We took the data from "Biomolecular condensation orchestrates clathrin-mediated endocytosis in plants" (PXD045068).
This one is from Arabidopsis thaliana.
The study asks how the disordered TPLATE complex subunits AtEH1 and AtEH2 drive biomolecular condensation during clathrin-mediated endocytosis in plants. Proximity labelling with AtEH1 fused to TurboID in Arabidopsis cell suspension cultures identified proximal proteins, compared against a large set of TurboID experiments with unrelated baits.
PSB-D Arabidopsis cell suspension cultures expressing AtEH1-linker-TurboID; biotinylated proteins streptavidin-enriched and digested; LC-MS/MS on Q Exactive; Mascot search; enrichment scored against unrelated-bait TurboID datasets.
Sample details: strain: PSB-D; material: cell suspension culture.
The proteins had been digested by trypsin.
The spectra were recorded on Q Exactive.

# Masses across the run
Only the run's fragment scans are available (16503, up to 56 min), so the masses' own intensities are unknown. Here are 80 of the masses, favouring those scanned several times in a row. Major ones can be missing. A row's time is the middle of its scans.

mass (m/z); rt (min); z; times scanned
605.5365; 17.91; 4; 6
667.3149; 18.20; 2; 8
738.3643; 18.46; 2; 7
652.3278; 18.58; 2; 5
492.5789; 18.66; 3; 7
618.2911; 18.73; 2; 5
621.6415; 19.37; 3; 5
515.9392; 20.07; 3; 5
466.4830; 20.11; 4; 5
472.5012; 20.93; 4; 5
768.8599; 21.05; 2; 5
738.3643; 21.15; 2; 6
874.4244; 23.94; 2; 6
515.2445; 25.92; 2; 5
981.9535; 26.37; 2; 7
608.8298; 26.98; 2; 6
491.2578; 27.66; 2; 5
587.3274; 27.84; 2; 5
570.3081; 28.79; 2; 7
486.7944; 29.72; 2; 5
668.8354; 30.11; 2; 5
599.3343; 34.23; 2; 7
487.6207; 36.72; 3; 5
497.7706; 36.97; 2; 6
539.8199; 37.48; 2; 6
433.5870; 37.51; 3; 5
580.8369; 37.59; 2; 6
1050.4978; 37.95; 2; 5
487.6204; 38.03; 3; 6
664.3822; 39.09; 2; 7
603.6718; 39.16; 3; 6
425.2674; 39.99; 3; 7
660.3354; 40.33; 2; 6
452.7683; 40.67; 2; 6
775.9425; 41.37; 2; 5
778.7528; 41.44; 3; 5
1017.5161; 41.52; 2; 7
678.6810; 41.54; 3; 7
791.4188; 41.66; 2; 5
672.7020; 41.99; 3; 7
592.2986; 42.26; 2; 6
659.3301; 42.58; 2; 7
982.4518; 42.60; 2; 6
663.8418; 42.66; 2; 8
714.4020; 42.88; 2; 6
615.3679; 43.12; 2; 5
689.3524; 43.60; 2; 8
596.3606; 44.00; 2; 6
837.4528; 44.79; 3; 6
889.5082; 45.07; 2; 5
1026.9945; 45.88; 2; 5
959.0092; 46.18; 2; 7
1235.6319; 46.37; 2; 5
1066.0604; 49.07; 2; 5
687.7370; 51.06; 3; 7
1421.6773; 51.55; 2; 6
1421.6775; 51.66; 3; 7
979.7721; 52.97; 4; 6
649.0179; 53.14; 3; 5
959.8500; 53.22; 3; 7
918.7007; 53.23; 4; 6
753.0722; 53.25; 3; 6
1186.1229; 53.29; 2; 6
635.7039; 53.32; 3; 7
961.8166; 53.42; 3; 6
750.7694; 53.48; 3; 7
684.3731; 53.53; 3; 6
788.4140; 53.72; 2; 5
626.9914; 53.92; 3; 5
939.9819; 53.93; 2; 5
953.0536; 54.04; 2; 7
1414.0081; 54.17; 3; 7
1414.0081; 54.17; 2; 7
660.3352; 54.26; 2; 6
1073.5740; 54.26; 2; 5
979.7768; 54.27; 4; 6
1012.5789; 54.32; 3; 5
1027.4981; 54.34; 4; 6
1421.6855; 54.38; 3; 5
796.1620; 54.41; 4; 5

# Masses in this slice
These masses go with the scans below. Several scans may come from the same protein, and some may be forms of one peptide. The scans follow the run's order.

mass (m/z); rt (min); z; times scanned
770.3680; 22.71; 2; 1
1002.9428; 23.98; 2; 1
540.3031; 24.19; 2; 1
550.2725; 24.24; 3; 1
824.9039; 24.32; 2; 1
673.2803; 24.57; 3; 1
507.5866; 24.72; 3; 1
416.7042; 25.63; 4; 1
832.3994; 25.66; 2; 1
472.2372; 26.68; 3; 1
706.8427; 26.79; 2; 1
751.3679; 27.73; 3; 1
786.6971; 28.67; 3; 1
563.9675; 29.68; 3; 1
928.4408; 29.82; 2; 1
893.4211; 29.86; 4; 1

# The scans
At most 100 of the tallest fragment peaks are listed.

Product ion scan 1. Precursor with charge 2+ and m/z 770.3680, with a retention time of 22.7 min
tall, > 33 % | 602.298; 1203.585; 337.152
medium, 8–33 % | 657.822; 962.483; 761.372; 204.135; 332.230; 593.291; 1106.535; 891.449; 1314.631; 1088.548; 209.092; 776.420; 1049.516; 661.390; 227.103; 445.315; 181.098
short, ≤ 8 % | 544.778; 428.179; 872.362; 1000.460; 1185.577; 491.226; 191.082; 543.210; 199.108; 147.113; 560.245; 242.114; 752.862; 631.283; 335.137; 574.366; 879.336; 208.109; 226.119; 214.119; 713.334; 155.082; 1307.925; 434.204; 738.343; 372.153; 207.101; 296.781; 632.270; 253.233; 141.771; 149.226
Peak assignments: {"y1 +K": 147.11, "y2 +G": 204.14, "y3 +K": 332.23, "y4 +I": 445.32, "y6 +SE": 661.39, "y7 +D": 776.42, "y8 +D": 891.45, "y9 +A": 962.48, "y10 +S": 1049.52, "y11 +G": 1106.54, "y12 +P": 1203.59, "y12^2": 602.30, "b2 +(pyro)-QP": 209.09, "b3 +Q": 337.15, "b4 +P": 434.20, "b5 +G": 491.23, "y12-18": 1185.58, "y12-18^2": 593.29, "y13-17": 1314.63, "b2-18": 191.08, "b6-18": 560.25, "b7-18": 631.28, "b7-17": 632.27, "a2": 181.10, "precursor-18^2": 761.37, "int(PG)": 155.08, "int(PQ)": 226.12, "int(PGS)": 242.11, "int(PGSAD)": 428.18, "int(PGSADD)": 543.21}
Peptide call: (pyro)-QPQPGSADDSEIKGK [99%]

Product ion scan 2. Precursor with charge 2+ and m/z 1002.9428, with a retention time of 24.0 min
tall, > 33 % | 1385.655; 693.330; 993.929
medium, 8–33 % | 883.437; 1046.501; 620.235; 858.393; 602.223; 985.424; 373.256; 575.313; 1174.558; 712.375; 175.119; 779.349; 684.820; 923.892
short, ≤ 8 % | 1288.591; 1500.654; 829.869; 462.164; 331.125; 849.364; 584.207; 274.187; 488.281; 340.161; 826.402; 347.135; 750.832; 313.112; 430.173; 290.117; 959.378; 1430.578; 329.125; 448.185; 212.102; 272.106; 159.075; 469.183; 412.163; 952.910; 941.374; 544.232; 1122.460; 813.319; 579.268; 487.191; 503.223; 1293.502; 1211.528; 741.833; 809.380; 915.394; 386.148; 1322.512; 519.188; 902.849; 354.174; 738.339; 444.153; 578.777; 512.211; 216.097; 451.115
Peak assignments: {"y1 +R": 175.12, "y2 +V": 274.19, "y3 +V": 373.26, "y4 +D": 488.28, "y5 +S": 575.31, "y6 +H": 712.38, "y7 +N": 826.40, "y8 +G": 883.44, "y9 +Y": 1046.50, "y10 +Q": 1174.56, "y11 +N": 1288.59, "y12 +P": 1385.66, "y12^2": 693.33, "y13 +D": 1500.65, "y13^2": 750.83, "y14^2 +G": 779.35, "y15^2 +T": 829.87, "y16^2 +G": 858.39, "y17^2 +M": 923.89, "b2 +TG": 159.08, "b3 +M": 290.12, "b4 +G": 347.14, "b5 +T": 448.19, "b7 +GD": 620.24, "b10 +PNQ": 959.38, "b11 +Y": 1122.46, "b13 +GN": 1293.50, "b14 +H": 1430.58, "y7-17": 809.38, "y10-18^2": 578.78, "y10-17^2": 579.27, "y12-17^2": 684.82, "y13-18^2": 741.83, "y17-17^2": 915.39, "b3-18": 272.11, "b4-18": 329.13, "b5-18": 430.17, "b6-18": 487.19, "b7-18": 602.22, "b9-18": 813.32, "b10-18": 941.37, "precursor-18^2": 993.93, "int(PN)": 212.10, "int(GTG)": 216.10, "int(GTGD)": 331.13, "int(PNQ)": 340.16, "int(PNQY)": 503.22}
Peptide call: TGMGTGDPNQYGNHSDVVR [99%]

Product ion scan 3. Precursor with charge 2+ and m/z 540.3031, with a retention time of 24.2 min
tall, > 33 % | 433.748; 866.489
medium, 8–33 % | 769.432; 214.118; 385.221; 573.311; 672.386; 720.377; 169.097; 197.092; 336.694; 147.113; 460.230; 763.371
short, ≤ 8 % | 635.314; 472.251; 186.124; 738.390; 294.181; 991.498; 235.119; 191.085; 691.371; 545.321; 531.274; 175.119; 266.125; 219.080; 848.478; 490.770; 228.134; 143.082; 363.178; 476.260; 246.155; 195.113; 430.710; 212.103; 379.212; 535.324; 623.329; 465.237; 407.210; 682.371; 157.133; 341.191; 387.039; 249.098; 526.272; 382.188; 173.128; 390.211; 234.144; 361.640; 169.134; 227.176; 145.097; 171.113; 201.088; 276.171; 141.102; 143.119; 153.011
Peak assignments: {"y1 +K": 147.11, "y2 +F": 294.18, "y4 +QI": 535.32, "y5 +H": 672.39, "y5^2": 336.69, "y6 +P": 769.43, "y6^2": 385.22, "y7 +P": 866.49, "y7^2": 433.75, "y8^2 +N": 490.77, "b2 +VN": 214.12, "y2-18": 276.17, "b2-17": 197.09, "b4-18": 390.21, "a2": 186.12, "int(PP)": 195.11, "int(NP)": 212.10, "int(PH)": 235.12, "int(HQ)": 266.13, "int(PHQ)": 363.18, "int(HQI)": 379.21, "int(PPHQ)": 460.23, "int(PHQI)": 476.26, "int(PPHQI)": 573.31, "int(PHQIF)": 623.33}
Peptide call: VNPPHQIFK [99%]

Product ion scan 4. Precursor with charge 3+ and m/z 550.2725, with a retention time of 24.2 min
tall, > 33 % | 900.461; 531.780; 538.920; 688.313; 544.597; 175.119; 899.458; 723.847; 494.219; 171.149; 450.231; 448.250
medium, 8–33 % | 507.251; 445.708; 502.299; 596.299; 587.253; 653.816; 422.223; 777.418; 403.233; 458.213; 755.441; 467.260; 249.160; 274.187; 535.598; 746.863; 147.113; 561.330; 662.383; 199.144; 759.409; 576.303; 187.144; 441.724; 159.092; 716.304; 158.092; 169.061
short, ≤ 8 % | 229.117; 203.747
Peak assignments: {"y1 +R": 175.12, "y2 +V": 274.19, "y4 +SS": 448.25, "y5 +L": 561.33, "y6 +T": 662.38, "y7 +D": 777.42, "y8^2 +R": 467.26, "y9^2 +E": 531.78, "y10^2 +E": 596.30, "y11^2 +D": 653.82, "b3 +WRD": 458.21, "b4 +E": 587.25, "b5 +E": 716.30, "b7^2 +RD": 494.22, "b11^2": 688.31, "y1-17": 158.09, "y7-18": 759.41, "precursor-17^3": 544.60, "immonium W": 159.09}
Peptide call: WRDEERDTLSSVR [99%]

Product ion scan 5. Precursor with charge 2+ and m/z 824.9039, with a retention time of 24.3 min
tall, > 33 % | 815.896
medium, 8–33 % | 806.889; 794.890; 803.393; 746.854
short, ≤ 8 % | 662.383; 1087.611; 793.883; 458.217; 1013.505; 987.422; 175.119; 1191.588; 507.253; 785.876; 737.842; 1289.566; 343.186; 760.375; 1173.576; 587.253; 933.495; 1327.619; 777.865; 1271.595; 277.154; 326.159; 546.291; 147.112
The same neutral mass as scan 4, at another charge and at about the same time. Recurring here: that scan's b3, b4, y1 and y6.
Peak assignments: {"y1 +R": 175.12, "y6": 662.38, "y8 +RD": 933.50, "y10 +EE": 1191.59, "b2 +WR": 343.19, "b3 +D": 458.22, "b4 +E": 587.25, "b7 +ERD": 987.42, "b12^2": 737.84, "y7-17": 760.38, "y10-18": 1173.58, "y11-17": 1289.57, "b2-17": 326.16, "precursor-18^2": 815.90}
Peptide call: WRDEERDTLSSVR [99%]

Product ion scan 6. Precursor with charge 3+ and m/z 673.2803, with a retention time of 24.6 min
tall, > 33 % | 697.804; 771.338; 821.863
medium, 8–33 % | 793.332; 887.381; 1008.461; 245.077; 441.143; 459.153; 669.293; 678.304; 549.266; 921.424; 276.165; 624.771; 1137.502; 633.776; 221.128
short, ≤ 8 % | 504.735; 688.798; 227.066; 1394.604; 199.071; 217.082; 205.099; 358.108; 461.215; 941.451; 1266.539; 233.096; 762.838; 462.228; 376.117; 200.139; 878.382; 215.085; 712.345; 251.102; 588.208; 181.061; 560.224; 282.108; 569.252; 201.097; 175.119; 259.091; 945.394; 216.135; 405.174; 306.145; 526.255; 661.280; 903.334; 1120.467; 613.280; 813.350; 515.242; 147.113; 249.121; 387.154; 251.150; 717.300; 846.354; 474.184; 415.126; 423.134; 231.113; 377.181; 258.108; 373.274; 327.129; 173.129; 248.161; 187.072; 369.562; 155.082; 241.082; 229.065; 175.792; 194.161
Peak assignments: {"y1 +R": 175.12, "y2 +T": 276.17, "y4 +GE": 462.23, "y5 +S": 549.27, "y6 +E": 678.30, "y7 +D": 793.33, "y8 +K": 921.42, "y8^2": 461.22, "y9 +S": 1008.46, "y9^2": 504.74, "y10 +E": 1137.50, "y10^2": 569.25, "y11 +E": 1266.54, "y11^2": 633.78, "y12^2 +A": 669.29, "y13 +G": 1394.60, "y13^2": 697.80, "y14^2 +F": 771.34, "y15^2 +T": 821.86, "y16^2 +M": 887.38, "b2 +ED": 245.08, "b3 +M": 376.12, "y6-17": 661.28, "y10-17": 1120.47, "y11-18^2": 624.77, "y13-18^2": 688.80, "y15-17^2": 813.35, "y16-18^2": 878.38, "b2-18": 227.07, "b3-18": 358.11, "b4-18": 459.15, "a2": 217.08, "int(GE)": 187.07, "int(MT-28)": 205.10, "int(MT-18)": 215.09, "int(SK)": 216.14, "int(TF-28)": 221.13, "int(TF-18)": 231.11, "int(MT)": 233.10, "int(EE-18)": 241.08, "int(TF)": 249.12, "int(GAE)": 258.11, "int(EE)": 259.09, "int(TFG)": 306.15, "int(TFGA)": 377.18, "int(GAEE)": 387.15, "int(FGAE)": 405.17}
Peptide call: EDMTFGAEESKDESGETR [99%]

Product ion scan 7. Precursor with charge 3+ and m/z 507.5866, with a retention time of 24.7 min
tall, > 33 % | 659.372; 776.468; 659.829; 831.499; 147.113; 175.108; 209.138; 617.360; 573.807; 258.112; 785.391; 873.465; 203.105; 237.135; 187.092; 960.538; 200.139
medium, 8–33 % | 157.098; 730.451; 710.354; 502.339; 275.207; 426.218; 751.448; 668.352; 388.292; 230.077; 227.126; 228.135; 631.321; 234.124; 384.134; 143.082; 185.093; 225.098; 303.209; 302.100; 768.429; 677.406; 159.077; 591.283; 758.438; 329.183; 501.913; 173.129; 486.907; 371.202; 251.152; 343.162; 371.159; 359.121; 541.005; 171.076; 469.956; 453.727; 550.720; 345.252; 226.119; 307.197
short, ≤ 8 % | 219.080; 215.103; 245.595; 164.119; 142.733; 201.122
Peak assignments: {"y1 +K": 147.11, "y2 +K": 275.21, "y3 +L": 388.29, "y4 +N": 502.34, "y5 +D": 617.36, "y6 +L": 730.45, "y7 +T": 831.50, "y8 +E": 960.54, "y10^2 +GE": 573.81, "y11^2 +N(deam)": 631.32, "y12^2 +G": 659.83, "y13^2 +T": 710.35, "b2 +TT": 203.11, "b2-18": 185.09, "a2": 175.11, "precursor-17^3": 501.91, "int(GN(deam)G)": 230.08, "int(N(deam)GE)": 302.10, "int(LDN)": 343.16, "int(GN(deam)GE)": 359.12}
Peptide call: TTGN(deam)GEETLDNLKK [99%]

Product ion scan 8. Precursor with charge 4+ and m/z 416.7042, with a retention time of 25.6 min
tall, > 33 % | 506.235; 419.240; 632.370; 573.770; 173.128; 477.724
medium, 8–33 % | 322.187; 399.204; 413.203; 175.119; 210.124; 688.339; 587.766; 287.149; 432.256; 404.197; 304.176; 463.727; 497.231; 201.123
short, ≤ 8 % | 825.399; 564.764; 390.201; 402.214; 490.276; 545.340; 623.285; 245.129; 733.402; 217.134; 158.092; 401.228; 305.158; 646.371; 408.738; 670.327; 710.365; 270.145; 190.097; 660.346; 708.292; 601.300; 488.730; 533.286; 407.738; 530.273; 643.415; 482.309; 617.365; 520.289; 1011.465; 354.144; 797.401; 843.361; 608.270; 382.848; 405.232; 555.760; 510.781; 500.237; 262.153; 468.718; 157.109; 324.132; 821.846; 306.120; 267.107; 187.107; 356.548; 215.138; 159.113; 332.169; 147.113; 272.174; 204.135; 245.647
Peak assignments: {"y1 +R": 175.12, "y2 +F": 322.19, "y3 +P": 419.24, "y3^2": 210.12, "y4 +A": 490.28, "y6 +GY": 710.37, "y8^2 +HE": 488.73, "b2 +FR": 304.18, "b3 +P": 401.23, "b4 +E": 530.27, "b6 +AS": 688.34, "b7 +H": 825.40, "b7^2": 413.20, "b8^2 +E": 477.72, "b9 +G": 1011.47, "b9^2": 506.24, "b10^2 +Y": 587.77, "b11^2 +A": 623.29, "b13^3 +PF": 497.23, "y1-18": 157.11, "y1-17": 158.09, "y2-17": 305.16, "y3-17": 402.21, "b2-17": 287.15, "b6-18": 670.33, "b7-18^2": 404.20, "b8-18^2": 468.72, "a6": 660.35, "a7": 797.40, "int(PF-28)": 217.13, "int(PF)": 245.13, "int(HE)": 267.11, "int(HEG-18)": 306.12, "int(HEG)": 324.13}
Peptide call: FRPEASHEGYAPFR [99%]

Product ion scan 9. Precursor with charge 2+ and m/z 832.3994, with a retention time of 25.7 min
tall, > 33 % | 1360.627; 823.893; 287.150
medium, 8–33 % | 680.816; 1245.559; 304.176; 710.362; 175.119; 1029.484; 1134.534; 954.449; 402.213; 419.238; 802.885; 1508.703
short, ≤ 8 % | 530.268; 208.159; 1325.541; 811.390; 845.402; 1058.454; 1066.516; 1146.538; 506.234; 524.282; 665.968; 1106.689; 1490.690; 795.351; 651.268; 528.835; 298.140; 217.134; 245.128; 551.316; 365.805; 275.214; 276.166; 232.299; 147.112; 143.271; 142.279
The same neutral mass as scan 8, at another charge and at about the same time. The peaks in common include scan 8's b2, b4, b9^2, y1, y3 and y6.
Peak assignments: {"y1 +R": 175.12, "y3 +PF": 419.24, "y6 +GYA": 710.36, "y10": 1134.53, "y12 +PE": 1360.63, "y12^2": 680.82, "b2 +FR": 304.18, "b4 +PE": 530.27, "b8": 954.45, "b9^2 +G": 506.23, "b11 +YA": 1245.56, "y3-17": 402.21, "b2-17": 287.15, "precursor-17^2": 823.89, "int(PF-28)": 217.13, "int(PF)": 245.13, "int(PEA)": 298.14, "int(PEASHE)": 651.27}
Peptide call: FRPEASHEGYAPFR [90%]

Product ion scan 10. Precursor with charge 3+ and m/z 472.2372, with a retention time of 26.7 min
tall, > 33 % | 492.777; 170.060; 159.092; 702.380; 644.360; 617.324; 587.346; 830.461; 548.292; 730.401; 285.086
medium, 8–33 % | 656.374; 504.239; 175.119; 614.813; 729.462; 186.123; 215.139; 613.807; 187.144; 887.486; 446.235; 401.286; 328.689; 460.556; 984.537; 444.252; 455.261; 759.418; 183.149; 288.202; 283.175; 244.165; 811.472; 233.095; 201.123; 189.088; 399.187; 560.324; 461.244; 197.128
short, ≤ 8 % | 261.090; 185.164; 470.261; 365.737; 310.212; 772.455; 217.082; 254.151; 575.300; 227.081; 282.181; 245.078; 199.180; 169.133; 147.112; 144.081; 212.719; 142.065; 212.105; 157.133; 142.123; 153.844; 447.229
Peak assignments: {"y1 +R": 175.12, "y2 +I": 288.20, "y3 +I": 401.29, "y5 +GE": 587.35, "y6 +D": 702.38, "y7 +K": 830.46, "y8 +G": 887.49, "y8^2": 444.25, "y9 +P": 984.54, "y9^2": 492.78, "y11^2 +DE": 614.81, "y10-18^2": 548.29, "int(PGK)": 283.18, "immonium W": 159.09}
Peptide call: WDEPGKDGEIIR [99%]

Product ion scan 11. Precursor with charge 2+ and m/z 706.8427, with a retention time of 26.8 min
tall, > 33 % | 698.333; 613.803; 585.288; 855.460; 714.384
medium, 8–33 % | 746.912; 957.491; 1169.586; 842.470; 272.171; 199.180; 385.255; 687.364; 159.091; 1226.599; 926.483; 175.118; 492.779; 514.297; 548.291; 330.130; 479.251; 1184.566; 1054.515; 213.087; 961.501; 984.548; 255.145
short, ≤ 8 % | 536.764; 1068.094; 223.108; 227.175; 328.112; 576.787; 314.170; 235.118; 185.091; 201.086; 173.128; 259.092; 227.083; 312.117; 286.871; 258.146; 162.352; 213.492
Peak assignments: {"y1 +R": 175.12, "y2 +P": 272.17, "y3 +I": 385.26, "y4 +E": 514.30, "y7 +KEA": 842.47, "y8 +D": 957.49, "y8^2": 479.25, "y9^2 +D": 536.76, "y10 +P": 1169.59, "y10^2": 585.29, "y11 +G": 1226.60, "y11^2": 613.80, "y2-17": 255.15, "y9-18": 1054.52, "precursor-17^2": 698.33, "int(PD-28)": 185.09, "int(EA)": 201.09, "int(PD)": 213.09, "int(KE)": 258.15, "int(EAE-18)": 312.12, "int(AEI)": 314.17, "int(PDD)": 328.11, "int(EAE)": 330.13, "immonium W": 159.09}
Peptide call: WGPDDKEAEIPR [99%]

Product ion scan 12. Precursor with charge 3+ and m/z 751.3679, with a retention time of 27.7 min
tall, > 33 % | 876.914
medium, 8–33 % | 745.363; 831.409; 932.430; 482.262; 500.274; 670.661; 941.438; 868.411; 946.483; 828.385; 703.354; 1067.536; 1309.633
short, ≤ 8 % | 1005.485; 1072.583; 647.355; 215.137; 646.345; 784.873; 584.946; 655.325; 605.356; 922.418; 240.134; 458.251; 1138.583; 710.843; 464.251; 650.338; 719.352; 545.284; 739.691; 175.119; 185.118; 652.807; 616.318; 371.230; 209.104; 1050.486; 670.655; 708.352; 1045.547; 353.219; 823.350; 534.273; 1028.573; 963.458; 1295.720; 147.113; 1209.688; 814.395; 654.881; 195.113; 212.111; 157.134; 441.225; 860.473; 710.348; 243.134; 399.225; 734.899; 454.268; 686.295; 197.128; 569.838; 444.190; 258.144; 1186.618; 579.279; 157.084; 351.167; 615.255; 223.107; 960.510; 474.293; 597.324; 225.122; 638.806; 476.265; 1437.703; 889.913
Peak assignments: {"y1 +R": 175.12, "y3 +PW": 458.25, "y4 +S": 545.28, "y5 +A": 616.32, "y6 +S": 703.35, "y7 +Q": 831.41, "y9 +HV": 1067.54, "y9^2": 534.27, "y10 +A": 1138.58, "y12 +GN": 1309.63, "y12^2": 655.33, "y13 +Q": 1437.70, "y13^2": 719.35, "y14^2 +M": 784.87, "y15^2 +S": 828.39, "y16^2 +P": 876.91, "y17^2 +E": 941.44, "y18^2 +K": 1005.49, "y18^3": 670.66, "y19^3 +L": 708.35, "b2 +EL": 243.13, "b3 +K": 371.23, "b4 +E": 500.27, "b5 +P": 597.32, "y3-17": 441.23, "y7-17": 814.40, "y13-18^2": 710.35, "y13-17^2": 710.84, "y16-17^2": 868.41, "y17-18^2": 932.43, "b2-18": 225.12, "b3-18": 353.22, "b4-18": 482.26, "b12-18^2": 652.81, "a2": 215.14, "precursor-18^3": 745.36, "int(AH)": 209.10, "int(KE-18)": 240.13, "int(KE)": 258.14, "int(PSMQ)": 444.19, "int(PSMQGN)": 615.26}
Peptide call: ELKEPSMQGNAHVQSASPWR [99%]

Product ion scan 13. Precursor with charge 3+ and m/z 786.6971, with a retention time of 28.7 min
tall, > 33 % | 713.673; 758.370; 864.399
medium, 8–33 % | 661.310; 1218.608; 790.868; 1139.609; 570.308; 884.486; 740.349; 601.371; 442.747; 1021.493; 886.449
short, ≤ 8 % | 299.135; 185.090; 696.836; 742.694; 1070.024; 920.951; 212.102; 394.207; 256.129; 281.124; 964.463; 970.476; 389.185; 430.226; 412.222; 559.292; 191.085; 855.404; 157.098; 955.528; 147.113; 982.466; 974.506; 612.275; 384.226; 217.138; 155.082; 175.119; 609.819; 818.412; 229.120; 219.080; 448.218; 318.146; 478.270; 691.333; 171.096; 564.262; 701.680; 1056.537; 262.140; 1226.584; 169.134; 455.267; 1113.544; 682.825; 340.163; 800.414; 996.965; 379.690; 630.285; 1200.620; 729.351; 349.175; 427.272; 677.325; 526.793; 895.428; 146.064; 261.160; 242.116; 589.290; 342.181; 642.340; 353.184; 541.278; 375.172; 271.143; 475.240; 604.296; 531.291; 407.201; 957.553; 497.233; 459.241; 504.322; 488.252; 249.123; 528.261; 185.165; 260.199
Peak assignments: {"y1 +K": 147.11, "y2 +D": 262.14, "y3 +S": 349.18, "y6 +GSA": 564.26, "y7 +P": 661.31, "y8 +P": 758.37, "y8^2": 379.69, "y9 +H": 895.43, "y9^2": 448.22, "y10 +S": 982.47, "y14^2": 696.84, "y15^2 +S": 740.35, "y16^2 +T": 790.87, "y17^2 +F": 864.40, "y18^2 +I": 920.95, "y19^2 +S": 964.46, "y21^2 +GG": 1021.49, "y22^2 +P": 1070.02, "y22^3": 713.67, "y23^2 +S": 1113.54, "b2 +MS": 219.08, "b7": 630.29, "y17-18^2": 855.40, "b7-18": 612.28, "a2": 191.09, "int(PGG)": 212.10, "int(SPG)": 242.12, "int(SAP)": 256.13, "int(SPGG)": 299.14, "int(PNQ)": 340.16, "int(PGGSI)": 412.22, "int(PGGSIF)": 559.29}
Peptide call: MSPGGSIFTSAPNQSHPPGSASDK picked at isotope +1 [99%]

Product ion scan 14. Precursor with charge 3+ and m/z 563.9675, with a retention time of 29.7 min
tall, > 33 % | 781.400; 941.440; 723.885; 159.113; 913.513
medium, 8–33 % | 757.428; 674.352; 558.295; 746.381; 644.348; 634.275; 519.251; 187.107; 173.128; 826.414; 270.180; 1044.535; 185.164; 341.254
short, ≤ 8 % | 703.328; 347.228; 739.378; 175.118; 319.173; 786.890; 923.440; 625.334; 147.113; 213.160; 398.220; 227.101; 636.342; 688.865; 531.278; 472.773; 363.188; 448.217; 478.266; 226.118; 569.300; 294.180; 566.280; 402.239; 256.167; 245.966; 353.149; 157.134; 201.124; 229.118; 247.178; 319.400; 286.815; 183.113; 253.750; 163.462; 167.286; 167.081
Peak assignments: {"y1 +R": 175.12, "y3 +SG": 319.17, "y4 +E": 448.22, "y5 +A": 519.25, "y6 +D": 634.28, "y10": 1044.54, "y12^2 +FR": 674.35, "y13^2 +V": 723.89, "y14^2 +D": 781.40, "b2-18": 226.12, "b2-17": 227.10, "precursor-17^3": 558.30, "int(SL-28)": 173.13, "int(SL-18)": 183.11, "int(SL)": 201.12, "int(LD)": 229.12}
Peptide call: KDVFRPSLLDAESGR [99%]

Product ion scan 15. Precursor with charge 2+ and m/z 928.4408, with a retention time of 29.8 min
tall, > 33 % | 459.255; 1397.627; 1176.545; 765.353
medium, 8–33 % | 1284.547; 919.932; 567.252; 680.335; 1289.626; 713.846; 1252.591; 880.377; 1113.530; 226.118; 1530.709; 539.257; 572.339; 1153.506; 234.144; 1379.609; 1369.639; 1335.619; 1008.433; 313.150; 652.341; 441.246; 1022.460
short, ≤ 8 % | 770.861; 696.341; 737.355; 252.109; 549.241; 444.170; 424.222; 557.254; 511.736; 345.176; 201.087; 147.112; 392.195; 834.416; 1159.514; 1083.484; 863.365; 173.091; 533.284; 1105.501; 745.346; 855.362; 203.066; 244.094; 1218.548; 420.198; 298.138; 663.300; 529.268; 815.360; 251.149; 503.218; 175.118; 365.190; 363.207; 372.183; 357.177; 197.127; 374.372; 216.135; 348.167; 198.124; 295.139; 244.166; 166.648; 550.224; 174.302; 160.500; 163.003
Peak assignments: {"y1 +K": 147.11, "y2 +S": 234.14, "y4 +PQ": 459.26, "y5 +L": 572.34, "y7 +MM": 834.42, "y11": 1176.55, "y12 +L": 1289.63, "y13^2 +H": 713.85, "y14^2 +N": 770.86, "b2 +DS": 203.07, "b5 +INH": 567.25, "b6 +L": 680.34, "b7 +G": 737.36, "b10 +GNN": 1022.46, "b10^2": 511.74, "b11 +M": 1153.51, "b12 +M": 1284.55, "b13 +L": 1397.63, "y2-18": 216.14, "y3-17": 345.18, "y4-18": 441.25, "y11-17": 1159.51, "b3-18": 298.14, "b5-18": 549.24, "b5-17": 550.22, "b6-17": 663.30, "b10-17^2": 503.22, "b13-18": 1379.61, "a5": 539.26, "a6": 652.34, "a13": 1369.64, "precursor-17^2": 919.93, "int(PQ-28)": 198.12, "int(PQ)": 226.12, "int(HL)": 251.15, "int(NH)": 252.11, "int(PQS-18)": 295.14, "int(PQS)": 313.15, "int(INH)": 365.19}
Peptide call: DSINHLGGNNMMLPQSK [99%]

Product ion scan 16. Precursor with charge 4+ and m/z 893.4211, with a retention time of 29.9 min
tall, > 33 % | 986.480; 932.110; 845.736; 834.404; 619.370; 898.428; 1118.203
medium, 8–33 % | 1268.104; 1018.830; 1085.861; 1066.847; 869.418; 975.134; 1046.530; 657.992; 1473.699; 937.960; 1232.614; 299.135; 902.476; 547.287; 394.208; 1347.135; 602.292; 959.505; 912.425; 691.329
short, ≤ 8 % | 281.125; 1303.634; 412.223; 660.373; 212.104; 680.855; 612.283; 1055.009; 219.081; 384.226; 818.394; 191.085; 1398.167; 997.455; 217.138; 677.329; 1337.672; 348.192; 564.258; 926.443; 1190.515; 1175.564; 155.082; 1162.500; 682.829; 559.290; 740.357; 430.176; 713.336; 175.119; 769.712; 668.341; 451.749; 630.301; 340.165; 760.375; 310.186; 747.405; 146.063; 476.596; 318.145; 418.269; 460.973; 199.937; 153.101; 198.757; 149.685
Peak assignments: {"y1 +R": 175.12, "y5": 619.37, "y5^2": 310.19, "y8 +PGE": 902.48, "y8^2": 451.75, "y9 +G": 959.51, "y10 +S": 1046.53, "y11 +E": 1175.56, "y12 +G": 1232.61, "y13^2 +K": 680.86, "y19^2": 937.96, "y20^2 +P": 986.48, "y20^3": 657.99, "y21^2 +H": 1055.01, "y25^2": 1268.10, "y25^3": 845.74, "y26^2 +A": 1303.63, "y26^3": 869.42, "y27^2 +S": 1347.14, "y27^3": 898.43, "y28^3 +T": 932.11, "y30^3 +IF": 1018.83, "y32^3 +GS": 1066.85, "y33^3 +G": 1085.86, "y34^3 +P": 1118.20, "b2 +MS": 219.08, "b5 +PGG": 430.18, "b7 +SI": 630.30, "y7-18^2": 394.21, "b7-18": 612.28, "a2": 191.09, "int(PG)": 155.08, "int(PN)": 212.10, "int(SPGG)": 299.14, "int(PNQ)": 340.17, "int(SIF)": 348.19, "int(PGGSI)": 412.22, "int(PGGSIF)": 559.29}
Peptide call: MSPGGSIFTSAPNQSHPPGSASDKGESGPGEPPHLR [99%]

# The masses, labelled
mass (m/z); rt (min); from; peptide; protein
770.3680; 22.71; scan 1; (pyro)-QPQPGSADDSEIKGK; a variant or close relative of EXA1
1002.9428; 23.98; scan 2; TGMGTGDPNQYGNHSDVVR; EXA1
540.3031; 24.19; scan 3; VNPPHQIFK; EXA1
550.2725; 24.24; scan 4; WRDEERDTLSSVR; EXA1
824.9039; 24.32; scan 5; WRDEERDTLSSVR; EXA1
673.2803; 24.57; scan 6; EDMTFGAEESKDESGETR; EXA1
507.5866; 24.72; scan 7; TTGN(deam)GEETLDNLKK; EXA1
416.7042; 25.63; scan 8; FRPEASHEGYAPFR; EXA1
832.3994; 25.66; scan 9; FRPEASHEGYAPFR; EXA1
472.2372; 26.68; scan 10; WDEPGKDGEIIR; EXA1
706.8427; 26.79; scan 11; WGPDDKEAEIPR; EXA1
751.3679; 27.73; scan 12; ELKEPSMQGNAHVQSASPWR; EXA1
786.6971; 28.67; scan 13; MSPGGSIFTSAPNQSHPPGSASDK picked at isotope +1; EXA1
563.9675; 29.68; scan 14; KDVFRPSLLDAESGR; EXA1
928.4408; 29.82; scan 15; DSINHLGGNNMMLPQSK; EXA1
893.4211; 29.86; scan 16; MSPGGSIFTSAPNQSHPPGSASDKGESGPGEPPHLR; EXA1

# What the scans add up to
- Scans 1, 2, 3, 4, 5, 6, 7, 8, 9, 10, 11, 12, 13, 14, 15 and 16: 14 peptides of Protein ESSENTIAL FOR POTEXVIRUS ACCUMULATION 1 (EXA1, Q9FMM3) or of its close relatives.